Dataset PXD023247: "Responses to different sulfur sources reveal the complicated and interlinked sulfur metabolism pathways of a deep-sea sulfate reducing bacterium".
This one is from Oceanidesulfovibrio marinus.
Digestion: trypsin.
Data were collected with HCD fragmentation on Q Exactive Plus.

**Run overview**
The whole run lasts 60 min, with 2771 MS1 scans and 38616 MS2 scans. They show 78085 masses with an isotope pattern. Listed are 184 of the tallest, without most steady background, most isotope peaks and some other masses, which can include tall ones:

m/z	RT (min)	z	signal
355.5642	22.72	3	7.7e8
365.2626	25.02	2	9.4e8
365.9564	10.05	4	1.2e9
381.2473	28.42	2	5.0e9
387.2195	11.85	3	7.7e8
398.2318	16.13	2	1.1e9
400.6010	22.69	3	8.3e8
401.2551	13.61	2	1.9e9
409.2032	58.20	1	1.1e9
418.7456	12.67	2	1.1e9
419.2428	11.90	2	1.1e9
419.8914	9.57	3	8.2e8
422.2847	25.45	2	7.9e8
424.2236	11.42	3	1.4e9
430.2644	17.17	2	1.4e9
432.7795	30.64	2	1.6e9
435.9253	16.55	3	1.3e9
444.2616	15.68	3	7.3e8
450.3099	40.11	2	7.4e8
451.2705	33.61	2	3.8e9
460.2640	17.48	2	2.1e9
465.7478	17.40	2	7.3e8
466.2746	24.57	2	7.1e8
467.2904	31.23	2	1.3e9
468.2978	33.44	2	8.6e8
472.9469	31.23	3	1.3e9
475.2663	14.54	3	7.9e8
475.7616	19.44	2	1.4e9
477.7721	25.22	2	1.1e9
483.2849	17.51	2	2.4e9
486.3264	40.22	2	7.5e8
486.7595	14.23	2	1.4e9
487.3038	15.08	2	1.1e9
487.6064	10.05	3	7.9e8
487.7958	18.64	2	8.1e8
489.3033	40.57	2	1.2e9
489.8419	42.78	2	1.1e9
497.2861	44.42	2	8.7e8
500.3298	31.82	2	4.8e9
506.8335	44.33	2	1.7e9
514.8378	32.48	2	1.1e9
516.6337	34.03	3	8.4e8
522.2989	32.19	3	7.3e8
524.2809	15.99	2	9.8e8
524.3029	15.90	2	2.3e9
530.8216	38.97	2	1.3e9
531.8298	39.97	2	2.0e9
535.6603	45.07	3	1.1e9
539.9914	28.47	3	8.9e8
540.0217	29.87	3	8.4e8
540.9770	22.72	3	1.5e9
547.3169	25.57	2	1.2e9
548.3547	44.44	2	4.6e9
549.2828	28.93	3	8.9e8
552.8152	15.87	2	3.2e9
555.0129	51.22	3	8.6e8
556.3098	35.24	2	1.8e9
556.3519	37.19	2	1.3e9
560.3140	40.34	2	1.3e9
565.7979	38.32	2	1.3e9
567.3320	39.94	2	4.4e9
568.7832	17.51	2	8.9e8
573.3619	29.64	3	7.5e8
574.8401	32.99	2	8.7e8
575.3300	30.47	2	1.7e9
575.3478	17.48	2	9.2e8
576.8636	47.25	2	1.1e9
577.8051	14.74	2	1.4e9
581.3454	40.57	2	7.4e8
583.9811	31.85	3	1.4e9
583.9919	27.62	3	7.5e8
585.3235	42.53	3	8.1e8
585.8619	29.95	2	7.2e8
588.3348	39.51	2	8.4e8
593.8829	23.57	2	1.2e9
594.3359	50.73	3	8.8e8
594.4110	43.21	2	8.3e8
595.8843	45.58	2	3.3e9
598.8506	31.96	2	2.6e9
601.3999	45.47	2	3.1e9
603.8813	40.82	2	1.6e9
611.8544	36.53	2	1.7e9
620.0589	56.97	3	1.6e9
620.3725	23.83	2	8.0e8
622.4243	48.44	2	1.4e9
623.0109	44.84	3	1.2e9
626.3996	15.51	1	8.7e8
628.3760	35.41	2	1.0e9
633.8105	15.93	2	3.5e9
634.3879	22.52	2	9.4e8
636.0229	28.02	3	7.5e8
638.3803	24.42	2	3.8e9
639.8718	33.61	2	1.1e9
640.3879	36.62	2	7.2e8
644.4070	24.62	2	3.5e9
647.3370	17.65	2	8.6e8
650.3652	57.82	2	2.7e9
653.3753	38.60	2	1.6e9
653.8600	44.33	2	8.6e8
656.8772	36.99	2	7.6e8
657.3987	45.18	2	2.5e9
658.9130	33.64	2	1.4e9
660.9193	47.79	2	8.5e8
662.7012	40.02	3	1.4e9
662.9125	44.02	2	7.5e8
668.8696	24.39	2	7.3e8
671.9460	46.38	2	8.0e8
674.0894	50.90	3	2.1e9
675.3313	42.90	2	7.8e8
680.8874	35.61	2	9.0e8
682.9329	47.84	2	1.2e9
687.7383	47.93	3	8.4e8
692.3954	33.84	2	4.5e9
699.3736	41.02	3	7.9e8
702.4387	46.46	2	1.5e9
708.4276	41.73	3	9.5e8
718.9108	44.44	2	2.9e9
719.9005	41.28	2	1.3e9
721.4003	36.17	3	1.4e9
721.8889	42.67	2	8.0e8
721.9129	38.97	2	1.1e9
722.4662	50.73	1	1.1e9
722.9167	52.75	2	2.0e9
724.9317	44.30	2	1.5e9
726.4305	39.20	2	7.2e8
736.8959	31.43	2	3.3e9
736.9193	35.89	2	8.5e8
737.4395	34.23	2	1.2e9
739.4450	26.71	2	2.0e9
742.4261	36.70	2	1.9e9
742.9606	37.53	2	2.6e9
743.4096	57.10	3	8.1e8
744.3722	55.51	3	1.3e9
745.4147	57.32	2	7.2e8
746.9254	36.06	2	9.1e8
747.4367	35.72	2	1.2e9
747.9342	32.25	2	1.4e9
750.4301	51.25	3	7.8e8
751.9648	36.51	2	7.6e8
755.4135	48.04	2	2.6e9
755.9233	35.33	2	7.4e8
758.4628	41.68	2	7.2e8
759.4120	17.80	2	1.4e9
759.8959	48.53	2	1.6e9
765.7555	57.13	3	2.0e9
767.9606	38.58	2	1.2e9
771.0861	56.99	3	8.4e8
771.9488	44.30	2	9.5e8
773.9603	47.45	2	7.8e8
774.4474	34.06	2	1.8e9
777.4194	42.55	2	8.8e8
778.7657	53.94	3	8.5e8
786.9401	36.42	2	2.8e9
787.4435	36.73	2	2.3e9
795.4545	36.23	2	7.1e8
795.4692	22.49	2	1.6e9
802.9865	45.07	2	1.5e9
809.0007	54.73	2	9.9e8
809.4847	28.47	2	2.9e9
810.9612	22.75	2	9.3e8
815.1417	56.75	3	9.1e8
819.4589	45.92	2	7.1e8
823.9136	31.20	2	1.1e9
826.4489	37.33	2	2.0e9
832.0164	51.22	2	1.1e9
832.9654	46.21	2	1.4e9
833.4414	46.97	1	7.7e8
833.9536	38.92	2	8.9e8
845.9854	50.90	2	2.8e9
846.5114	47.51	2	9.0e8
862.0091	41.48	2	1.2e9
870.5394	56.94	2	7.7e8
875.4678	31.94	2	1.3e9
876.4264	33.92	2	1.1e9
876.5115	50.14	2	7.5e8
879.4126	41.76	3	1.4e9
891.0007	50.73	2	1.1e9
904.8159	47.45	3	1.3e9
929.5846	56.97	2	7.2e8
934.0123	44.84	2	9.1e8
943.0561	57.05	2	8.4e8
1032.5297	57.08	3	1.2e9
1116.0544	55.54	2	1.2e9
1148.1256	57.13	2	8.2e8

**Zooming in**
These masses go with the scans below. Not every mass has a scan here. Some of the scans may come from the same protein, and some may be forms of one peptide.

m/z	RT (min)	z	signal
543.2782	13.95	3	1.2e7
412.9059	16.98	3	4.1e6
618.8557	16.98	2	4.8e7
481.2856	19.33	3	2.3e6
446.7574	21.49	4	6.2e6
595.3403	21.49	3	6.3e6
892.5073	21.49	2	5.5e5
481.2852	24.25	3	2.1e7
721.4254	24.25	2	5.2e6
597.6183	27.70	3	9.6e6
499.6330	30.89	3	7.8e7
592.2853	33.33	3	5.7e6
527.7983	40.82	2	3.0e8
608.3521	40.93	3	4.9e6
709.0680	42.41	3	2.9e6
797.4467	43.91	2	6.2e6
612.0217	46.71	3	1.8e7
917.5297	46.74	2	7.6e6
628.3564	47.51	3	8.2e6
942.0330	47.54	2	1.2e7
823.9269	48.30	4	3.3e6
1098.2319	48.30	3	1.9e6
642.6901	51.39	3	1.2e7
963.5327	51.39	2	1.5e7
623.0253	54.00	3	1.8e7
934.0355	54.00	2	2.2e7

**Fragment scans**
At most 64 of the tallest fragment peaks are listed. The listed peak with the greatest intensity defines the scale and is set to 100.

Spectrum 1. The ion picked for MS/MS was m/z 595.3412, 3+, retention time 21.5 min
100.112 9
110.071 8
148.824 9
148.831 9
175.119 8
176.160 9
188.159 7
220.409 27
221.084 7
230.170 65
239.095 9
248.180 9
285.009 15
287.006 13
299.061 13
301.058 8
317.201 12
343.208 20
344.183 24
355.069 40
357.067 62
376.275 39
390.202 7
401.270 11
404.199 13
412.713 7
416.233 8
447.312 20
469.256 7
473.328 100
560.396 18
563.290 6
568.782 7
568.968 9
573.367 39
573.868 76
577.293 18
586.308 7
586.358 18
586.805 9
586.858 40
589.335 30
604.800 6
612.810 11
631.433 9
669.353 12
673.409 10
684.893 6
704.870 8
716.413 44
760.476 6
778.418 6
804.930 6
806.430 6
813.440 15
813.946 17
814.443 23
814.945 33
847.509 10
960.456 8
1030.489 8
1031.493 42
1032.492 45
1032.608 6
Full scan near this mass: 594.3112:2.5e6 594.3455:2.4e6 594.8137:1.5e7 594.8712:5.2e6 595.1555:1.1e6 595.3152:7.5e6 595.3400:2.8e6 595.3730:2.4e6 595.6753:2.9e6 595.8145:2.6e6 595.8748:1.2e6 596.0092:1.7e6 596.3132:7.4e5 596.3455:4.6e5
Sequence: (+229.16)-ADRDHLSEALAK(+229.16) (99%)
Matched peaks:
- 110.07: immonium H
- 230.17: whole tag
- 344.18: b4++
- 376.28: y1
- 404.20: b5-NH3++
- 412.71: b5++
- 416.23: b2
- 447.31: y2
- 469.26: b6++
- 560.40: y3
- 568.78: b8-NH3++
- 577.29: b8++
- 589.34: prec-H2O+++
- 612.81: b9++
- 631.43: y4
- 669.35: b10++
- 684.89: y10++
- 704.87: b11++
- 760.48: y5
- 847.51: y6

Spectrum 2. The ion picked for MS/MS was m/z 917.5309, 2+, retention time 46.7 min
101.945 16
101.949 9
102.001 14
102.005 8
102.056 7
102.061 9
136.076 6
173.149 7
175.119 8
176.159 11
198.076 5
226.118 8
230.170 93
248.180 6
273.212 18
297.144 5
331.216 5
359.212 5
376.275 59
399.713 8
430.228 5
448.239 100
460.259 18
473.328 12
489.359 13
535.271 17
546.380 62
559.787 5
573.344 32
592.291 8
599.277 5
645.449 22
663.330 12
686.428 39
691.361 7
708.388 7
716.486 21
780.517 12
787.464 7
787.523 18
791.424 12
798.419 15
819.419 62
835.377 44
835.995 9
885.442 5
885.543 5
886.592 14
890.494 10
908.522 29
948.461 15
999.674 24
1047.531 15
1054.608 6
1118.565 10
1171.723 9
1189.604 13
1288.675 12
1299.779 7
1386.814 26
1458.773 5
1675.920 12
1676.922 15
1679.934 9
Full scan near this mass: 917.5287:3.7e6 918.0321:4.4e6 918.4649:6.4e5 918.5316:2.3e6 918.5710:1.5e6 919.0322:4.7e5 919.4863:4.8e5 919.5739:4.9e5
Sequence: (+229.16)-W(+31.99)SGAGDIVAAVGLK(+229.16) (90%)
Matched peaks:
- 230.17: whole tag
- 376.28: y1
- 448.24: b1
- 489.36: y2
- 535.27: b2
- 546.38: y3
- 592.29: b3
- 645.45: y4
- 663.33: b4
- 716.49: y5
- 787.52: y6
- 835.38: b6
- 886.59: y7
- 908.52: prec-H2O++
- 948.46: b7
- 999.67: y8
- 1047.53: b8
- 1118.57: b9
- 1171.72: y10
- 1189.60: b10
- 1288.68: b11
- 1299.78: y12
- 1386.81: y13
- 1458.77: b13

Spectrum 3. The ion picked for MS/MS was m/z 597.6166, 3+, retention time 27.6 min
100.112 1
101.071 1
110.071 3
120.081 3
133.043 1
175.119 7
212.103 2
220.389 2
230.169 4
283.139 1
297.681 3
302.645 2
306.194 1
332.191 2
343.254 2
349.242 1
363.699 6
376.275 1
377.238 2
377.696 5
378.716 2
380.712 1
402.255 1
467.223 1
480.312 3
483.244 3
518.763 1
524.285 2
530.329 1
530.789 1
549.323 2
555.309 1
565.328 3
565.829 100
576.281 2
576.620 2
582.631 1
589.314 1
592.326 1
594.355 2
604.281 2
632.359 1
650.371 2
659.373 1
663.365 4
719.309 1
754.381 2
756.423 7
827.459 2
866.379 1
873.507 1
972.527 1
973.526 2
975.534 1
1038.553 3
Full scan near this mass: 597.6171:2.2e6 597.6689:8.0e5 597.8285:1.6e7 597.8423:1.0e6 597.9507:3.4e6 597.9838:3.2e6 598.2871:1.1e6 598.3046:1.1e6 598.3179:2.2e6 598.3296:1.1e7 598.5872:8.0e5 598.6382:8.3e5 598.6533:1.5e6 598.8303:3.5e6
Sequence: (+229.16)-ATFTM(+15.99)QFDHYER (90%)
Matched peaks:
- 101.07: immonium Q
- 110.07: immonium H
- 120.08: immonium F
- 175.12: y1
- 230.17: whole tag
- 302.65: y4++
- 402.26: b2
- 467.22: y3
- 549.32: b3
- 576.28: prec-CH4SO+++
- 576.62: prec-CH4SO+++ iso1
- 604.28: y4
- 632.36: b4-H2O
- 650.37: b4
- 719.31: y5
- 866.38: y6
Probable co-eluting peptide: (+229.16)-LHNC(+57.02)PNAPEELLR/3 at m/z 597.99, with b2 480.31, y4 530.33, b3 594.36, y5 659.37, b4 754.38, y6 756.42, y7 827.46, y9 1038.55

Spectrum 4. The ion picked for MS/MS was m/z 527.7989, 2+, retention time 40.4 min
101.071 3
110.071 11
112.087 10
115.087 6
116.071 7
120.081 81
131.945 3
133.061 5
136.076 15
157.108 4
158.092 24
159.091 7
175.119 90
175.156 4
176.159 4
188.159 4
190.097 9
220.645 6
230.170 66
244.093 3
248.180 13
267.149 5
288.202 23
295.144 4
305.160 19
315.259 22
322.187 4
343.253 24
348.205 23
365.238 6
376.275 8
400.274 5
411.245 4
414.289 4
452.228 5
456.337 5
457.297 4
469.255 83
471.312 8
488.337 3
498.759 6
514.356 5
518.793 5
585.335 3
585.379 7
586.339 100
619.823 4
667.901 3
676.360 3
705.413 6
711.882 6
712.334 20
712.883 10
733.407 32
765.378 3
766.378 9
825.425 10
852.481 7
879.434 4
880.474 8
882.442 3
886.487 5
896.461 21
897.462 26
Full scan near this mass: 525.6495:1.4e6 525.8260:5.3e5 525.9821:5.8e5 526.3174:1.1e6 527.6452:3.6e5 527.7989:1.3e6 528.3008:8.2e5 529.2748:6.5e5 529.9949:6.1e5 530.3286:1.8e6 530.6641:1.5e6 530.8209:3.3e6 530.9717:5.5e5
Sequence: (+229.16)-IGADFFR (99%)
Matched peaks:
- 112.09: immonium R-NH3
- 120.08: immonium F
- 157.11: y1-H2O
- 158.09: y1-NH3
- 175.12: y1
- 230.17: whole tag
- 244.09: int GAD
- 267.15: int FF-CO
- 295.14: int FF
- 305.16: y2-NH3
- 315.26: a1
- 322.19: y2
- 343.25: b1
- 400.27: b2
- 452.23: y3-NH3
- 469.26: y3
- 471.31: b3
- 518.79: prec-H2O++
- 586.34: b4
- 705.41: a5
- 712.33: y6
- 733.41: b5
- 852.48: a6
- 880.47: b6

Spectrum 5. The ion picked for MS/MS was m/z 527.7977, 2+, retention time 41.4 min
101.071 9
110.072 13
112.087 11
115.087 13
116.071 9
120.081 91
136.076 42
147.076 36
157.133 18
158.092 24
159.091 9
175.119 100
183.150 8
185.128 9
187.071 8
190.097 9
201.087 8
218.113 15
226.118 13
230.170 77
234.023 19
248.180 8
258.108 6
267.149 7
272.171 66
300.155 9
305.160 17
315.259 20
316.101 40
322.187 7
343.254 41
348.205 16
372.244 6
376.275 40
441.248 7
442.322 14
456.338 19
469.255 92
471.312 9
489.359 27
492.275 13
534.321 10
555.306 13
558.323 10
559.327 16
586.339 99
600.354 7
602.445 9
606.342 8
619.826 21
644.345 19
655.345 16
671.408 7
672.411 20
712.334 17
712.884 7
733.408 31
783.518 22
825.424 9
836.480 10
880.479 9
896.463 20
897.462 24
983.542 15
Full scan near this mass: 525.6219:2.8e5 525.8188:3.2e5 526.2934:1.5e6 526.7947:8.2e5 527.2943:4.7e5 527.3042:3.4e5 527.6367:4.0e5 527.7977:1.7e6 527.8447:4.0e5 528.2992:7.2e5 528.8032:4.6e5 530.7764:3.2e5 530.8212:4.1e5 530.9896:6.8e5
Same precursor as scan 4. Recurring here: that scan's b3, b4, b5, b6, y1, y2, y3 and y6.
Sequence: (+229.16)-IGADFFR (98%)
Matched peaks:
- 112.09: immonium R-NH3
- 120.08: immonium F
- 158.09: y1-NH3
- 175.12: y1
- 230.17: whole tag
- 305.16: y2-NH3
- 315.26: a1
- 322.19: y2
- 343.25: b1
- 469.26: y3
- 471.31: b3
- 586.34: b4
- 712.33: y6
- 733.41: b5
- 880.48: b6

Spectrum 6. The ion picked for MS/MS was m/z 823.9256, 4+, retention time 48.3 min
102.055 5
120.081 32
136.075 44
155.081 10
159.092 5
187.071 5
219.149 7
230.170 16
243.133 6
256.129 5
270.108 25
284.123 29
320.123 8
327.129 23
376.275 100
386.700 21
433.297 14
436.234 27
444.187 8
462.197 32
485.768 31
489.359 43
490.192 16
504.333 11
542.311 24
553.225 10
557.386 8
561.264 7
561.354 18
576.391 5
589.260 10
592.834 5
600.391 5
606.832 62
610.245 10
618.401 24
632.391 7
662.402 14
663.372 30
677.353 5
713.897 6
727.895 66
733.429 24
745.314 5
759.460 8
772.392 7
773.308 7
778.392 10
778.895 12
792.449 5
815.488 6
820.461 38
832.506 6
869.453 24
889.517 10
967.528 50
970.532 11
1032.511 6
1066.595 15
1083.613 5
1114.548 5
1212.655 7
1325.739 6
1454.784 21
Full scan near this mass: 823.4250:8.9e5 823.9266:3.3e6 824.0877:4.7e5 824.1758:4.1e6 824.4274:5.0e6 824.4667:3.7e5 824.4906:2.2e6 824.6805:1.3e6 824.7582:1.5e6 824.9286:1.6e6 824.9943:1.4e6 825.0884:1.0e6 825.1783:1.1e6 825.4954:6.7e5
Sequence: (+229.16)-GQYGHVVLELEPGEPGDGYVFSDEIK(+229.16) (99%)
Matched peaks:
- 102.06: immonium E
- 120.08: immonium F
- 136.08: immonium Y
- 155.08: int PG
- 187.07: int GE
- 230.17: whole tag
- 243.13: int LE
- 270.11: int PGD
- 284.12: int EPG
- 327.13: int PGDG
- 376.28: y1
- 386.70: b5++
- 436.23: b6++
- 485.77: b7++
- 489.36: y2
- 490.19: int PGDGY
- 542.31: b8++
- 553.23: int PGEPGD
- 589.26: int PGDGYV
- 600.39: y3-H2O
- 606.83: b9++
- 618.40: y3
- 663.37: b10++
- 727.90: b11++
- 733.43: y4
- 772.39: b5
- 778.39: y12++
- 778.90: y12++ iso1
- 820.46: y5
- 869.45: b14++
- 967.53: y6
- 970.53: b7
- 1032.51: b18++
- 1066.60: y7
- 1083.61: b8
- 1212.66: b9
- 1325.74: b10
- 1454.78: b11

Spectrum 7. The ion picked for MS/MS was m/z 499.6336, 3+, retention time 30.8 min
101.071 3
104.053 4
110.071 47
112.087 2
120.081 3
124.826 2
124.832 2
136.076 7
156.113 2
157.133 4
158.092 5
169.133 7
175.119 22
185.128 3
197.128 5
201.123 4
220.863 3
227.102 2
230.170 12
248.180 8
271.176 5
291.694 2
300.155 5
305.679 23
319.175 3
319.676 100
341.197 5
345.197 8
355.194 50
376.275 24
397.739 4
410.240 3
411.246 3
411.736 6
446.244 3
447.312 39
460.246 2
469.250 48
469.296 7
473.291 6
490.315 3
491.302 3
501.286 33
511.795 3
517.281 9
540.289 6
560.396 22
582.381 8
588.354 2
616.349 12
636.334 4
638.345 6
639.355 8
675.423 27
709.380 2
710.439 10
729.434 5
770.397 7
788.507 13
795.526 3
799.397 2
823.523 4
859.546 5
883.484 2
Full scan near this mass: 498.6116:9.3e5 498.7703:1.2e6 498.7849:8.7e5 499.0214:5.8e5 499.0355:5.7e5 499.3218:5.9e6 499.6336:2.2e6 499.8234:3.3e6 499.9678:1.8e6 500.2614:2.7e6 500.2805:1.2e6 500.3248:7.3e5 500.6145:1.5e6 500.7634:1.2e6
Sequence: unassigned
Several fragments fit a peptide of similar m/z: (+229.16)-TDAVIMVEHVR/3 at m/z 500.28, with y1 175.12, y3 411.25, b2 446.24, b3 517.28, y4 540.29, b4 616.35, y5 639.36, b5 729.43, y6 770.40, y7 883.48

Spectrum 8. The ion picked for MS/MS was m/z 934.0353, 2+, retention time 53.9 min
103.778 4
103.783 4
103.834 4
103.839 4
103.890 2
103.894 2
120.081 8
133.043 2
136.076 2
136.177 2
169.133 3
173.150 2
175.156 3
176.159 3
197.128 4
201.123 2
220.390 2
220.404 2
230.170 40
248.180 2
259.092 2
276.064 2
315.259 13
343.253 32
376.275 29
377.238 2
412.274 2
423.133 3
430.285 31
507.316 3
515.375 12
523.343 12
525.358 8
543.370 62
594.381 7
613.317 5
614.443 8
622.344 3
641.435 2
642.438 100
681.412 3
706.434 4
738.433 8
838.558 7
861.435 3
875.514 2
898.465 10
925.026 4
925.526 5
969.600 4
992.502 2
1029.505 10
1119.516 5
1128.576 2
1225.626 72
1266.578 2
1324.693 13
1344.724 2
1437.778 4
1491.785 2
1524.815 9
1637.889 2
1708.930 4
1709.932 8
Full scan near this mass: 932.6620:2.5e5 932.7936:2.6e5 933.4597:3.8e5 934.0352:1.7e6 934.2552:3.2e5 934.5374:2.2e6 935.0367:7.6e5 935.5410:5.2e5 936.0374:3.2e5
Sequence: (+229.16)-LSIVPVMC(+57.02)GSAFK(+229.16) (99%)
Matched peaks:
- 120.08: immonium F
- 133.04: immonium C(cam)
- 169.13: int VP-CO
- 197.13: int VP
- 201.12: int SI
- 230.17: whole tag
- 315.26: a1
- 343.25: b1
- 376.28: y1
- 412.27: b2-H2O
- 430.29: b2
- 515.38: a3
- 523.34: y2
- 525.36: b3-H2O
- 543.37: b3
- 594.38: y3
- 613.32: y9++
- 614.44: a4
- 642.44: b4
- 681.41: y4
- 738.43: y5
- 838.56: b6
- 898.47: y6
- 925.03: prec-H2O++
- 925.53: prec-NH3++
- 969.60: b7
- 1029.51: y7
- 1128.58: y8
- 1225.63: y9
- 1324.69: y10
- 1344.72: b11
- 1437.78: y11
- 1491.79: b12
- 1524.82: y12

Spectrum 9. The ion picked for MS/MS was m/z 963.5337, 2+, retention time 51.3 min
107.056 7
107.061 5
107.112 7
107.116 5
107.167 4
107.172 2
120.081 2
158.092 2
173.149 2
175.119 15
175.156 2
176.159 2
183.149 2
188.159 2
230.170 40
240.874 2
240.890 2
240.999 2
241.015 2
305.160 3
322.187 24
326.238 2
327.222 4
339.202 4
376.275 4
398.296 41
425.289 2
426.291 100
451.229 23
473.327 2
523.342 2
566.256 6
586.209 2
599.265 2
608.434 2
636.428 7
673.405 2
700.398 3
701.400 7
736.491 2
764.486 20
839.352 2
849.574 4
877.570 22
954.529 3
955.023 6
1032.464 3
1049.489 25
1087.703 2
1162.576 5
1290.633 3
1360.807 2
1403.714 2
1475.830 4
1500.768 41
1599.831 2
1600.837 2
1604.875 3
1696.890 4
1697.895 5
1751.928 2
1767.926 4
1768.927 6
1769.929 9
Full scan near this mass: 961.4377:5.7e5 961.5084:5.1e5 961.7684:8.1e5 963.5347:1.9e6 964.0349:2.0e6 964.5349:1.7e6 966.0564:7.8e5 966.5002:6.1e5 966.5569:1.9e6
Sequence: (+229.16)-PVPLQIPIGSEDEFR (99%)
Matched peaks:
- 120.08: immonium F
- 158.09: y1-NH3
- 175.12: y1
- 230.17: whole tag
- 305.16: y2-NH3
- 322.19: y2
- 327.22: b1
- 339.20: int PLQ
- 398.30: a2
- 426.29: b2
- 451.23: y3
- 523.34: b3
- 566.26: y4
- 599.27: int PIGSED
- 608.43: a4
- 636.43: b4
- 736.49: a5
- 764.49: b5
- 839.35: y7
- 849.57: a6
- 877.57: b6
- 954.53: prec-H2O++
- 955.02: prec-NH3++
- 1032.46: y9-NH3
- 1049.49: y9
- 1087.70: b8
- 1162.58: y10
- 1290.63: y11
- 1360.81: b11
- 1403.71: y12
- 1475.83: b12
- 1500.77: y13
- 1599.83: y14
- 1600.84: y14 iso1
- 1604.88: b13
- 1751.93: b14

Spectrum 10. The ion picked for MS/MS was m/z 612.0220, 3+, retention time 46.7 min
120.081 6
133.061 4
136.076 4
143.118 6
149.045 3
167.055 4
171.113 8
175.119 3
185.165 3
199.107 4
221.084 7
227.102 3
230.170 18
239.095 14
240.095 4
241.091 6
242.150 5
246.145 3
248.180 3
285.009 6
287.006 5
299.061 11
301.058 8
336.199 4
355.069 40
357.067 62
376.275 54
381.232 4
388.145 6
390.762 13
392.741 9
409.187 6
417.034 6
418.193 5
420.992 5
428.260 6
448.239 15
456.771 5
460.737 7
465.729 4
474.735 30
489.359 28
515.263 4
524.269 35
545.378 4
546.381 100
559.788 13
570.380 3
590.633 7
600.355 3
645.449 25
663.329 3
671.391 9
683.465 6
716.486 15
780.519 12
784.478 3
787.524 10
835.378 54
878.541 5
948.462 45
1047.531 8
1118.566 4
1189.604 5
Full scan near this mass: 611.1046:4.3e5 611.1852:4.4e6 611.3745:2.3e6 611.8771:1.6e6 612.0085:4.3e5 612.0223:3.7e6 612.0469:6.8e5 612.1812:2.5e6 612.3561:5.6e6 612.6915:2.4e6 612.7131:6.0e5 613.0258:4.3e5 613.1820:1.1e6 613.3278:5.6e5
Same neutral mass as scan 2, in a different charge state and at about the same time. Shared peaks include scan 2's b9, b10, y1, y2, y3, y4, y5 and y6.
Sequence: (+229.16)-W(+31.99)SGAGDIVAAVGLK(+229.16) (90%)
Matched peaks:
- 143.12: int VA-CO
- 171.11: int VA
- 230.17: whole tag
- 242.15: int VAA
- 376.28: y1
- 448.24: b1
- 489.36: y2
- 546.38: y3
- 645.45: y4
- 663.33: b4
- 716.49: y5
- 787.52: y6
- 835.38: b6
- 948.46: b7
- 1047.53: b8
- 1118.57: b9
- 1189.60: b10

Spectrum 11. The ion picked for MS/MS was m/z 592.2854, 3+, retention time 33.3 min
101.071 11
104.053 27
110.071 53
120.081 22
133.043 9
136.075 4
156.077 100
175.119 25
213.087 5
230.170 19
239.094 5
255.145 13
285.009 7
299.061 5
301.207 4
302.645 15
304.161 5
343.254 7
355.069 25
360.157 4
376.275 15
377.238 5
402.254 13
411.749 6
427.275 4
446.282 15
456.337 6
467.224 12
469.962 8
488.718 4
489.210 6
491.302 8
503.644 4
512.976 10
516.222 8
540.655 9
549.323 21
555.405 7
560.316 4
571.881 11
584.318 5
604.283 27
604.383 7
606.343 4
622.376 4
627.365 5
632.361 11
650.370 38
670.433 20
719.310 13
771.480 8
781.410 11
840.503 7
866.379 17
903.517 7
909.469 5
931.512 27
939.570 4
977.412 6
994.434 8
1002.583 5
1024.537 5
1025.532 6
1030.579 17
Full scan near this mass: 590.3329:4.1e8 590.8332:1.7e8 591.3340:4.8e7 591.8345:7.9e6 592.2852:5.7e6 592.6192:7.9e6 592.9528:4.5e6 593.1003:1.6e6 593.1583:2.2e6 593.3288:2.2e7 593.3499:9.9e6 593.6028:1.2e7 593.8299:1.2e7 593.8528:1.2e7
Relative to scan 3, this peptide measures about 15.99 Da lighter. Recurring here: that scan's b3, b4, y1, y3, y4, y4++, y5 and y6.
Sequence: (+229.16)-ATFTMQFDHYER (99%)
Matched peaks:
- 101.07: immonium Q
- 104.05: immonium M
- 110.07: immonium H
- 120.08: immonium F
- 136.08: immonium Y
- 175.12: y1
- 230.17: whole tag
- 301.21: b1
- 302.65: y4++
- 304.16: y2
- 360.16: y5++
- 402.25: b2
- 467.22: y3
- 488.72: y7-H2O++
- 489.21: y7-NH3++
- 549.32: b3
- 604.28: y4
- 622.38: a4
- 632.36: b4-H2O
- 650.37: b4
- 719.31: y5
- 781.41: b5
- 866.38: y6
- 909.47: b6
- 977.41: y7-NH3
- 994.43: y7

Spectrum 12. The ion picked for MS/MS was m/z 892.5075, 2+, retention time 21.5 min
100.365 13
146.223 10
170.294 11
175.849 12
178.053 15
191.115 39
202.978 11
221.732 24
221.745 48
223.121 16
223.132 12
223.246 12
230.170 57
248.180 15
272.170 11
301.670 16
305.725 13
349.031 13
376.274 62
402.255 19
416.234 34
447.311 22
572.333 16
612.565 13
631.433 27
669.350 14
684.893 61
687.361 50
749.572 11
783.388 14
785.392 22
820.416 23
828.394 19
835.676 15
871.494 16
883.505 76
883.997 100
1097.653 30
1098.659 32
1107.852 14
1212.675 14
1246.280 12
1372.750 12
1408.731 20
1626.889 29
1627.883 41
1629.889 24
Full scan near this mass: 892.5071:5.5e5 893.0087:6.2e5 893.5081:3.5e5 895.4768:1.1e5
The same neutral mass as scan 1, at another charge and at about the same time. The peaks in common include that scan's b2, b10++, y1, y2, y4 and y10++.
Sequence: (+229.16)-ADRDHLSEALAK(+229.16) (95%)
Matched peaks:
- 230.17: whole tag
- 376.27: y1
- 416.23: b2
- 447.31: y2
- 572.33: b3
- 631.43: y4
- 669.35: b10++
- 684.89: y10++
- 687.36: b4
- 883.51: prec-H2O++
- 884.00: prec-NH3++
- 1097.65: y8
- 1098.66: y8 iso1
- 1212.68: y9
- 1408.73: b11

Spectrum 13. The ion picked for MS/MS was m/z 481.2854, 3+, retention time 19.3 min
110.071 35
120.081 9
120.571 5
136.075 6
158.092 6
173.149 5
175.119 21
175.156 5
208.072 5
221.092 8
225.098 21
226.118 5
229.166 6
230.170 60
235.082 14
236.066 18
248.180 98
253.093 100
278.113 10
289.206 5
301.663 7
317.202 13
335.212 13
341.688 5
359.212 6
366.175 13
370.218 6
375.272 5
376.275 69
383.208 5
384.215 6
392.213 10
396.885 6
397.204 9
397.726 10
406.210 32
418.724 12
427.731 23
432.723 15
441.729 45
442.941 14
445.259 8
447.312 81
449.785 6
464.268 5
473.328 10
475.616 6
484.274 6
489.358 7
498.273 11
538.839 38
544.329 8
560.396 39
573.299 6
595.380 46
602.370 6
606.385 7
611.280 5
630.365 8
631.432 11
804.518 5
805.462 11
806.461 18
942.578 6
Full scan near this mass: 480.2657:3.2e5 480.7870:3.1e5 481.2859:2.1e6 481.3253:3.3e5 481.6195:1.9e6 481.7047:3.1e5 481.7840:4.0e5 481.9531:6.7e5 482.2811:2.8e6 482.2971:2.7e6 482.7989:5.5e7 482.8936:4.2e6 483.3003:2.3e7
Compared with scan 12, the neutral mass is about 342.17 Da lighter. Shared peaks include scan 12's y1, y2 and y4. Moved by the same mass, divided by the ion's charge: scan 12's b10++ to 498.27 (b7++ here).
Sequence: (+229.16)-DHLSEALAK(+229.16) (95%)
Matched peaks:
- 110.07: immonium H
- 230.17: whole tag
- 317.20: a1
- 341.69: b4++
- 376.28: y1
- 397.20: b5-H2O++
- 406.21: b5++
- 432.72: b6-H2O++
- 441.73: b6++
- 447.31: y2
- 498.27: b7++
- 560.40: y3
- 631.43: y4
- 942.58: y7-H2O

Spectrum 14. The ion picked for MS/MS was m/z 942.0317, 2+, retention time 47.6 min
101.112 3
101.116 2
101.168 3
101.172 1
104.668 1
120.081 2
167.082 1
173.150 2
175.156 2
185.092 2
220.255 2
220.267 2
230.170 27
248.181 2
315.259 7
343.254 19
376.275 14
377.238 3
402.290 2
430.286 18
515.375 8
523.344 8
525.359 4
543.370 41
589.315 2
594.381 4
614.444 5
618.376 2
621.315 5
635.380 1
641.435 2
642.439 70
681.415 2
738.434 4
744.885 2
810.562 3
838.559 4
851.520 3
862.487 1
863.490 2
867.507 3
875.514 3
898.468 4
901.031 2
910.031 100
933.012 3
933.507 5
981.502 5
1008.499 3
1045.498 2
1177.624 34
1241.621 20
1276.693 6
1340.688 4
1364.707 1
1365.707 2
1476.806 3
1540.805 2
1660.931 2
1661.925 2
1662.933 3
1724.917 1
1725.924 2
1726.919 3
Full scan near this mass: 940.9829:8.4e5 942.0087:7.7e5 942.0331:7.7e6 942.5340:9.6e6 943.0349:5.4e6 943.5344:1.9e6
Compared with scan 8, this peptide measures about 15.99 Da heavier. Recurring here: scan 8's b4, b6, y1, y2, y3, y4, y5 and y6. Moved by the same mass, divided by the ion's charge: that scan's y7 to 1045.50, y9 to 1241.62, y9++ to 621.32, y10 to 1340.69, y12 to 1540.81.
Sequence: (+229.16)-LSIVPVM(+15.99)C(+57.02)GSAFK(+229.16) (99%)
Matched peaks:
- 120.08: immonium F
- 230.17: whole tag
- 315.26: a1
- 343.25: b1
- 376.28: y1
- 402.29: a2
- 430.29: b2
- 515.38: a3
- 523.34: y2
- 525.36: b3-H2O
- 543.37: b3
- 589.32: y9-CH4SO++
- 594.38: y3
- 614.44: a4
- 621.32: y9++
- 642.44: b4
- 681.42: y4
- 738.43: y5
- 810.56: a6
- 838.56: b6
- 898.47: y6
- 910.03: prec-CH4SO++
- 933.51: prec-NH3++
- 981.50: y7-CH4SO
- 1045.50: y7
- 1177.62: y9-CH4SO
- 1241.62: y9
- 1276.69: y10-CH4SO
- 1340.69: y10
- 1476.81: y12-CH4SO
- 1540.81: y12

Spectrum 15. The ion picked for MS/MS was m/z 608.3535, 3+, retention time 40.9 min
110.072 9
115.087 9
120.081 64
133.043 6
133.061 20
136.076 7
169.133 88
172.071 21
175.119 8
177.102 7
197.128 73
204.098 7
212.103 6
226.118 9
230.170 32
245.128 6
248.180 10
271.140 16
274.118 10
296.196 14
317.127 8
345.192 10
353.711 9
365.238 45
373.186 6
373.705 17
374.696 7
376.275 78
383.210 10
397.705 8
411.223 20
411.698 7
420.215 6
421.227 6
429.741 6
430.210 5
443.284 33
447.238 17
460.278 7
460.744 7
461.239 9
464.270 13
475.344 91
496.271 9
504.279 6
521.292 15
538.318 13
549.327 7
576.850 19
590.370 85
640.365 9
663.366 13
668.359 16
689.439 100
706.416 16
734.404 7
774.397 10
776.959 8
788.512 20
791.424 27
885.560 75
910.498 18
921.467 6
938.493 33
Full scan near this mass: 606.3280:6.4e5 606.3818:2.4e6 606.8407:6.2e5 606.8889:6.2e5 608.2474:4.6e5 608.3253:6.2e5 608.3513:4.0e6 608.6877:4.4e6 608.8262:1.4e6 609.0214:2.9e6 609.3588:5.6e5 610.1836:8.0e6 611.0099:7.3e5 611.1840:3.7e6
Sequence: (+229.16)-NGVYAGFPVVDVK(+229.16) (99%)
Matched peaks:
- 120.08: immonium F
- 136.08: immonium Y
- 169.13: int PV-CO
- 197.13: int PV
- 230.17: whole tag
- 245.13: int FP
- 296.20: int PVV
- 373.19: int AGFP
- 376.28: y1
- 411.22: int PVVD
- 443.28: y6++
- 475.34: y2
- 590.37: y3
- 663.37: b4
- 689.44: y4
- 734.40: b5
- 774.40: b6-NH3
- 788.51: y5
- 791.42: b6
- 885.56: y6
- 910.50: a7
- 921.47: b7-NH3
- 938.49: b7

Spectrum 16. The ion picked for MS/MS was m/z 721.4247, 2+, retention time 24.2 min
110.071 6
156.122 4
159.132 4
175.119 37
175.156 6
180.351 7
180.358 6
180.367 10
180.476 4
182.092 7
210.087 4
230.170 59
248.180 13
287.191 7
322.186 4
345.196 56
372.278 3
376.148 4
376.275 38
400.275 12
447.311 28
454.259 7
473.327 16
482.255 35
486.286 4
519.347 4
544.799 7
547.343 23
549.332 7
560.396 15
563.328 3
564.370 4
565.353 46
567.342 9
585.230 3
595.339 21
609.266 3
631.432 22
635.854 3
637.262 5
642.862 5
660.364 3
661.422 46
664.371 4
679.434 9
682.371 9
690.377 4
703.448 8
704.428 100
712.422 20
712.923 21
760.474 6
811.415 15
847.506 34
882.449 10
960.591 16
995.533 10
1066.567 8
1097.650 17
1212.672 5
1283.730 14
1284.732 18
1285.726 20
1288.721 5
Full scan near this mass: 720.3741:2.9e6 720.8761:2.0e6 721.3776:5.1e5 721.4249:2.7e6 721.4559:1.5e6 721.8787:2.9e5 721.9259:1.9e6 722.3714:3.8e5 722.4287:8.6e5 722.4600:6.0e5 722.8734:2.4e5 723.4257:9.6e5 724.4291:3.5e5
Same neutral mass as scan 13, at another charge, but 5 min later. The peaks in common include that scan's y1, y2, y3 and y4.
Sequence: (+229.16)-DHLSEALAK(+229.16) (99%)
Matched peaks:
- 110.07: immonium H
- 230.17: whole tag
- 345.20: b1
- 376.28: y1
- 447.31: y2
- 454.26: a2
- 482.26: b2
- 549.33: y8++
- 560.40: y3
- 567.34: a3
- 595.34: b3
- 631.43: y4
- 682.37: b4
- 712.42: prec-H2O++
- 712.92: prec-H2O++ iso1
- 760.47: y5
- 811.42: b5
- 847.51: y6
- 882.45: b6
- 960.59: y7
- 995.53: b7
- 1066.57: b8
- 1097.65: y8

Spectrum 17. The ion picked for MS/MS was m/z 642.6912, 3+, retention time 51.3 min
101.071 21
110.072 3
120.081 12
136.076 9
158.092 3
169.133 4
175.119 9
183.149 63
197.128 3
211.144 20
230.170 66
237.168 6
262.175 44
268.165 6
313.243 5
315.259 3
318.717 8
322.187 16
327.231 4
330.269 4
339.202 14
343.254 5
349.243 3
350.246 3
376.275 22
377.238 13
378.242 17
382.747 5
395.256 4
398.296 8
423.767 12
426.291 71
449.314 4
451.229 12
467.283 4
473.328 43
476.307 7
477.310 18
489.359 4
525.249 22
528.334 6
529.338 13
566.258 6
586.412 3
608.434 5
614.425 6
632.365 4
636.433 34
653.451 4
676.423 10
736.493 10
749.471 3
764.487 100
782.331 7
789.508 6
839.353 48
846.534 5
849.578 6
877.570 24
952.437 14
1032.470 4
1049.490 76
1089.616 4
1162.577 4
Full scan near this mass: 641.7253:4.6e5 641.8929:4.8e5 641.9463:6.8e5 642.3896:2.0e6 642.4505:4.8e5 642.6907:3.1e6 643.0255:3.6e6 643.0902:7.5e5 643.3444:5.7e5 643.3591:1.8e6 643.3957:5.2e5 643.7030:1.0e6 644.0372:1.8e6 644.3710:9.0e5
The same neutral mass as scan 9, in a different charge state and at about the same time. Shared peaks include scan 9's b6, y1, y2, y3, y4, y7, y9 and y10.
Sequence: (+229.16)-PVPLQIPIGSEDEFR (99%)
Matched peaks:
- 101.07: immonium Q
- 120.08: immonium F
- 158.09: y1-NH3
- 169.13: int VP-CO
- 175.12: y1
- 183.15: int PL-CO
- 197.13: int VP
- 211.14: int PL
- 230.17: whole tag
- 268.17: int PIG
- 322.19: y2
- 339.20: int PLQ
- 398.30: a2
- 426.29: b2
- 451.23: y3
- 525.25: y9++
- 566.26: y4
- 608.43: a4
- 636.43: b4
- 736.49: a5
- 764.49: b5
- 782.33: y6
- 839.35: y7
- 849.58: a6
- 877.57: b6
- 952.44: y8
- 1032.47: y9-NH3
- 1049.49: y9
- 1162.58: y10

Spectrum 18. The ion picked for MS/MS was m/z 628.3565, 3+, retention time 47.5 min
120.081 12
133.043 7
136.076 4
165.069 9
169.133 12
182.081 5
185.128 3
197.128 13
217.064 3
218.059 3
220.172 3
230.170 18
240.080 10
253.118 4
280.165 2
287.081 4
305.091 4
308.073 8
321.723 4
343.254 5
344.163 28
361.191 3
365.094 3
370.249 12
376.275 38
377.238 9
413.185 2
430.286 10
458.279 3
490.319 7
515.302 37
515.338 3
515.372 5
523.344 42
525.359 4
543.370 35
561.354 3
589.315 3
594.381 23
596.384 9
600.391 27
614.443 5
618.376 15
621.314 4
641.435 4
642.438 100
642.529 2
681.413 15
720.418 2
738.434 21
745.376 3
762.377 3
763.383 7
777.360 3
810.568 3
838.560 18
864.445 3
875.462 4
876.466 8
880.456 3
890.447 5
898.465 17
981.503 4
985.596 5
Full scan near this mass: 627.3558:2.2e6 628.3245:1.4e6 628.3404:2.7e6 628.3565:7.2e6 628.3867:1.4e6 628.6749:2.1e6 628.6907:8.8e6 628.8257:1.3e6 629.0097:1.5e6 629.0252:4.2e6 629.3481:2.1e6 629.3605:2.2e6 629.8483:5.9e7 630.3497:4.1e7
The same neutral mass as scan 14, in a different charge state and at about the same time. Shared peaks include scan 14's b6, y1, y2, y3, y4, y5, y6 and y9++.
Sequence: (+229.16)-LSIVPVM(+15.99)C(+57.02)GSAFK(+229.16) (99%)
Matched peaks:
- 120.08: immonium F
- 133.04: immonium C(cam)
- 169.13: int VP-CO
- 197.13: int VP
- 218.06: int C(+57.02)G
- 230.17: whole tag
- 287.08: int C(+57.02)GS-H2O
- 305.09: int C(+57.02)GS
- 308.07: int M(+15.99)C(+57.02)
- 343.25: b1
- 344.16: int PVM(+15.99)
- 365.09: int M(+15.99)C(+57.02)G
- 376.28: y1
- 430.29: b2
- 515.37: a3
- 523.34: y2
- 525.36: b3-H2O
- 543.37: b3
- 589.32: y9-CH4SO++
- 594.38: y3
- 614.44: a4
- 621.31: y9++
- 642.44: b4
- 681.41: y4
- 720.42: y5-H2O
- 738.43: y5
- 810.57: a6
- 838.56: b6
- 880.46: y6-H2O
- 898.47: y6
- 981.50: y7-CH4SO
- 985.60: b7

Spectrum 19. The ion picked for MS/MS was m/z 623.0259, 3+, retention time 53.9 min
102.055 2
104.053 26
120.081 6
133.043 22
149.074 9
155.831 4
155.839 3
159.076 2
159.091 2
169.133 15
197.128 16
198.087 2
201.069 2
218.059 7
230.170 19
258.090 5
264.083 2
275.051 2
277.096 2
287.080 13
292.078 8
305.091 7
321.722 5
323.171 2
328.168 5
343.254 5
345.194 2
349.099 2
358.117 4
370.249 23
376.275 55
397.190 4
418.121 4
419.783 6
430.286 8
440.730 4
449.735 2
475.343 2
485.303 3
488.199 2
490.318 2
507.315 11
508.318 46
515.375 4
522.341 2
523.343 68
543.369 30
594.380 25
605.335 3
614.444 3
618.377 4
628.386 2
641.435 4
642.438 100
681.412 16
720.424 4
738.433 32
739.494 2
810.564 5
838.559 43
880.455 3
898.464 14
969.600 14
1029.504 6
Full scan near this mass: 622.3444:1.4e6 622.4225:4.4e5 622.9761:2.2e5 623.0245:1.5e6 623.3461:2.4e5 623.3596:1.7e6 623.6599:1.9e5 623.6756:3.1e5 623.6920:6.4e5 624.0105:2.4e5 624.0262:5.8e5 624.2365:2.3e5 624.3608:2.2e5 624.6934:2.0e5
The same neutral mass as scan 8, in a different charge state and at about the same time. The peaks in common include scan 8's b7, y1, y2, y3, y4, y5, y6 and y7.
Sequence: (+229.16)-LSIVPVMC(+57.02)GSAFK(+229.16) (99%)
Matched peaks:
- 104.05: immonium M
- 120.08: immonium F
- 133.04: immonium C(cam)
- 159.08: int SA
- 169.13: int VP-CO
- 197.13: int VP
- 218.06: int C(+57.02)G
- 230.17: whole tag
- 264.08: int MC(+57.02)-CO
- 287.08: int C(+57.02)GS-H2O
- 292.08: int MC(+57.02)
- 305.09: int C(+57.02)GS
- 328.17: int PVM
- 343.25: b1
- 349.10: int MC(+57.02)G
- 376.28: y1
- 430.29: b2
- 440.73: y6-H2O++
- 449.74: y6++
- 488.20: int PVMC(+57.02)
- 515.38: a3
- 523.34: y2
- 543.37: b3
- 594.38: y3
- 614.44: a4
- 642.44: b4
- 681.41: y4
- 720.42: y5-H2O
- 738.43: y5
- 739.49: b5
- 810.56: a6
- 838.56: b6
- 880.46: y6-H2O
- 898.46: y6
- 969.60: b7
- 1029.50: y7

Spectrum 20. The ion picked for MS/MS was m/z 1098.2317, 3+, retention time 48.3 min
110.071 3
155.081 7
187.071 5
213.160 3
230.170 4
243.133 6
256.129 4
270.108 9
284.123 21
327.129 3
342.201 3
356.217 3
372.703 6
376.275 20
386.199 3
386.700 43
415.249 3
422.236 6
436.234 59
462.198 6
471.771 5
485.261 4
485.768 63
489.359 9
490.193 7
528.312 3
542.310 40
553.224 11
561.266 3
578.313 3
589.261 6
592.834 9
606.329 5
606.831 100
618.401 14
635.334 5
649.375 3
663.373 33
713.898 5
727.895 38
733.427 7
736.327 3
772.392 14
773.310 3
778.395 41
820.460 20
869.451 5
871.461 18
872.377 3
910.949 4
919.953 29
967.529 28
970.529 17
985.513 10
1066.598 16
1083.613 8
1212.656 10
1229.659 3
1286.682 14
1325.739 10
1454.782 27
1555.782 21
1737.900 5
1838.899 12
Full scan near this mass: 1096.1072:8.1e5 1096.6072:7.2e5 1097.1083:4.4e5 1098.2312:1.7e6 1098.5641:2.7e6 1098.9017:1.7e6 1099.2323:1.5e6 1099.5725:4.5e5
Same neutral mass as scan 6, in a different charge state and at about the same time. Recurring here: that scan's y1, y2, y3, y4, y5, y6, y7 and y12++.
Sequence: (+229.16)-GQYGHVVLELEPGEPGDGYVFSDEIK(+229.16) (99%)
Matched peaks:
- 110.07: immonium H
- 155.08: int PG
- 187.07: int GE
- 213.16: int VL
- 230.17: whole tag
- 243.13: int LE
- 270.11: int PGD
- 284.12: int EPG
- 327.13: int PGDG
- 342.20: int VLE
- 356.22: int LEL
- 376.28: y1
- 386.70: b5++
- 415.25: b2
- 436.23: b6++
- 485.26: int LELE
- 485.77: b7++
- 489.36: y2
- 490.19: int PGDGY
- 542.31: b8++
- 553.22: int PGEPGD
- 578.31: b3
- 589.26: int PGDGYV
- 606.33: y8-H2O++
- 606.83: b9++
- 618.40: y3
- 635.33: b4
- 663.37: b10++
- 727.90: b11++
- 733.43: y4
- 772.39: b5
- 778.40: y12++
- 820.46: y5
- 869.45: b14++
- 871.46: b6
- 910.95: y15-H2O++
- 919.95: y15++
- 967.53: y6
- 970.53: b7
- 1066.60: y7
- 1083.61: b8
- 1212.66: b9
- 1229.66: y8
- 1286.68: y9
- 1325.74: b10
- 1454.78: b11
- 1555.78: y12
- 1737.90: b14
- 1838.90: y15

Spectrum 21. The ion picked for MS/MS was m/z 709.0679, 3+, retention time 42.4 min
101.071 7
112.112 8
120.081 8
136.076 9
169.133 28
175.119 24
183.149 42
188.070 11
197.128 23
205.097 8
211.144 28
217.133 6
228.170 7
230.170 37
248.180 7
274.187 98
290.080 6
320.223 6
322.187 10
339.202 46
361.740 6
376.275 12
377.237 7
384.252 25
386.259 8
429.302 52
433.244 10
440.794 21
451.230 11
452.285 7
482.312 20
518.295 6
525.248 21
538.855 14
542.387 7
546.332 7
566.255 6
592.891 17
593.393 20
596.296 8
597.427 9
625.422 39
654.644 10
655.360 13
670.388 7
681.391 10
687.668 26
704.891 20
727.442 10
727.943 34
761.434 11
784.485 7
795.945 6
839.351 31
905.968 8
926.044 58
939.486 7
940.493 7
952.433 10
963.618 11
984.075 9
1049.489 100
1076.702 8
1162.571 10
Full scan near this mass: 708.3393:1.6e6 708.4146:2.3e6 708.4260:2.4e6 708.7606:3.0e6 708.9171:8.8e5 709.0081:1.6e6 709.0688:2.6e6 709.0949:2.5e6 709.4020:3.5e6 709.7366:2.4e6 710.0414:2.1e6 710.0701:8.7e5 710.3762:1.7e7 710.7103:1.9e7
Relative to scan 9, this peptide measures about 199.13 Da heavier. Recurring here: that scan's y1, y2, y3, y4, y7, y9 and y10. Shifted by that mass: scan 9's b2 to 625.42 (b4 here), b5 to 963.62 (b7 here), b6 to 1076.70 (b8 here).
Sequence: AK(+229.16)PVPLQIPIGSEDEFR (99%)
Matched peaks:
- 101.07: immonium Q
- 120.08: immonium F
- 175.12: y1
- 230.17: whole tag
- 322.19: y2
- 339.20: int PLQ
- 361.74: b5++
- 429.30: b2
- 451.23: y3
- 452.29: int PLQI
- 482.31: b7++
- 525.25: y9++
- 538.86: b8++
- 566.26: y4
- 597.43: a4
- 625.42: b4
- 839.35: y7
- 952.43: y8
- 963.62: b7
- 1049.49: y9
- 1076.70: b8
- 1162.57: y10

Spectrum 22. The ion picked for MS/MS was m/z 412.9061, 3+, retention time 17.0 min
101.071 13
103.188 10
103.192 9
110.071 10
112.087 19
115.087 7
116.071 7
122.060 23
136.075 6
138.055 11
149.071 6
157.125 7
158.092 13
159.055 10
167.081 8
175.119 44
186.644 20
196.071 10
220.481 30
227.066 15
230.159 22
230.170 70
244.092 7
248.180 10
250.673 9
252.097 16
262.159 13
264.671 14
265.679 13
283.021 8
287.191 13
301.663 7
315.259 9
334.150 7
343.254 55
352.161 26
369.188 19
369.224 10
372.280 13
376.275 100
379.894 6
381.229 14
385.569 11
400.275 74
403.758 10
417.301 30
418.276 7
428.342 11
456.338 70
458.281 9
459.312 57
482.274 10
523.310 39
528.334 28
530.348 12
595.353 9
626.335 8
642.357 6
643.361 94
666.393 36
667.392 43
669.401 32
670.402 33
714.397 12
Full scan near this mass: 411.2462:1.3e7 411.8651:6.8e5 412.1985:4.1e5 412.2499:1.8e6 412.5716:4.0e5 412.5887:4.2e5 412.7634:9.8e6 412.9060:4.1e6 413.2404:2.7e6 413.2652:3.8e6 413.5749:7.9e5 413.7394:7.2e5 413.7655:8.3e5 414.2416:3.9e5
Sequence: (+229.16)-GIQDAM(+15.99)K(+229.16) (99%)
Matched peaks:
- 101.07: immonium Q
- 230.16: y2-CH4SO++
- 230.17: whole tag
- 262.16: y2++
- 287.19: b1
- 372.28: a2
- 376.28: y1
- 400.28: b2
- 459.31: y2-CH4SO
- 523.31: y2
- 528.33: b3
- 530.35: y3-CH4SO
- 626.34: b4-NH3
- 643.36: b4
- 714.40: b5

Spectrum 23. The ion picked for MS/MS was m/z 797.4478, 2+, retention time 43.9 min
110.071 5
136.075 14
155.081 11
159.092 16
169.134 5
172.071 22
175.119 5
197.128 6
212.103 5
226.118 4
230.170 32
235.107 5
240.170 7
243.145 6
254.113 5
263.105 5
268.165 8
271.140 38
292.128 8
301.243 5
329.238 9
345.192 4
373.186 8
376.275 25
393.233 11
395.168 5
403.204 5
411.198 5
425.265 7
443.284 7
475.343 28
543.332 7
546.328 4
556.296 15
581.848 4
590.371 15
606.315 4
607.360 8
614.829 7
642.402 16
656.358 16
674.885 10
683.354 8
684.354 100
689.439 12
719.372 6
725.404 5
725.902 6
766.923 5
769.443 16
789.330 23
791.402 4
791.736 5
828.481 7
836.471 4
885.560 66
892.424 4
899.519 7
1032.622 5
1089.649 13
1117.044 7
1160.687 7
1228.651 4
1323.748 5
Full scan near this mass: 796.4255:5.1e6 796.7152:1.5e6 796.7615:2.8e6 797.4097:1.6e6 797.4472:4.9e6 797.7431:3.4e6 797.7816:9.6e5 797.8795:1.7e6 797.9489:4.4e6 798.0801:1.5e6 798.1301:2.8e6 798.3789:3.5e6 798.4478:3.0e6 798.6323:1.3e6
Compared with scan 15, the neutral mass is about 229.16 Da lighter. Recurring here: that scan's y1, y2, y3, y4, y6 and y6++.
Sequence: NGVYAGFPVVDVK(+229.16) (99%)
Matched peaks:
- 136.08: immonium Y
- 172.07: b2
- 230.17: whole tag
- 243.15: a3
- 254.11: b3-NH3
- 271.14: b3
- 292.13: int YAG
- 373.19: int AGFP
- 376.28: y1
- 443.28: y6++
- 475.34: y2
- 590.37: y3
- 689.44: y4
- 885.56: y6
- 1032.62: y7
- 1089.65: y8
- 1160.69: y9
- 1323.75: y10

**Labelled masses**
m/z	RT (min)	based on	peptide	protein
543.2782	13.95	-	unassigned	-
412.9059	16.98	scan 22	(+229.16)-GIQDAM(+15.99)K(+229.16)	fusA
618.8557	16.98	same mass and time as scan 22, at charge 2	(+229.16)-GIQDAM(+15.99)K(+229.16)	fusA
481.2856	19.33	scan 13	(+229.16)-DHLSEALAK(+229.16)	fusA
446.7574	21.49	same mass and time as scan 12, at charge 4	(+229.16)-ADRDHLSEALAK(+229.16)	fusA
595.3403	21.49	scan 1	(+229.16)-ADRDHLSEALAK(+229.16)	fusA
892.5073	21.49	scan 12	(+229.16)-ADRDHLSEALAK(+229.16)	fusA
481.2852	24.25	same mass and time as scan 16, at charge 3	(+229.16)-DHLSEALAK(+229.16)	fusA
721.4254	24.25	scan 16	(+229.16)-DHLSEALAK(+229.16)	fusA
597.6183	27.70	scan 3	(+229.16)-ATFTM(+15.99)QFDHYER	fusA
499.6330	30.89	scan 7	unassigned	-
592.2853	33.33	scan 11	(+229.16)-ATFTMQFDHYER	fusA
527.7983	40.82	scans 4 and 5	(+229.16)-IGADFFR	fusA
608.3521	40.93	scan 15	(+229.16)-NGVYAGFPVVDVK(+229.16)	fusA
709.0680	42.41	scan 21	AK(+229.16)PVPLQIPIGSEDEFR	fusA
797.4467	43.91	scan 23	NGVYAGFPVVDVK(+229.16)	fusA
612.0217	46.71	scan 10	(+229.16)-W(+31.99)SGAGDIVAAVGLK(+229.16)	fusA
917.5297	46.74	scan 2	(+229.16)-W(+31.99)SGAGDIVAAVGLK(+229.16)	fusA
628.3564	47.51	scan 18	(+229.16)-LSIVPVM(+15.99)C(+57.02)GSAFK(+229.16)	fusA
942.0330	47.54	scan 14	(+229.16)-LSIVPVM(+15.99)C(+57.02)GSAFK(+229.16)	fusA
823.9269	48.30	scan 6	(+229.16)-GQYGHVVLELEPGEPGDGYVFSDEIK(+229.16)	fusA
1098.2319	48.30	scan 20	(+229.16)-GQYGHVVLELEPGEPGDGYVFSDEIK(+229.16)	fusA
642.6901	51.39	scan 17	(+229.16)-PVPLQIPIGSEDEFR	fusA
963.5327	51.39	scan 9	(+229.16)-PVPLQIPIGSEDEFR	fusA
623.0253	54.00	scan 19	(+229.16)-LSIVPVMC(+57.02)GSAFK(+229.16)	fusA
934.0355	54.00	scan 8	(+229.16)-LSIVPVMC(+57.02)GSAFK(+229.16)	fusA

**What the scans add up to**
- Scans 1, 2, 3, 4, 5, 6, 8, 9, 10, 11, 12, 13, 14, 15, 16, 17, 18, 19, 20, 21, 22 and 23: 11 peptides of Elongation factor G (fusA, A0A6P1ZH09). These scans cover residues 140-146, 157-173, 252-264, 369-382, 419-430, 505-530, 545-564 and 667-678 of its 693 residues.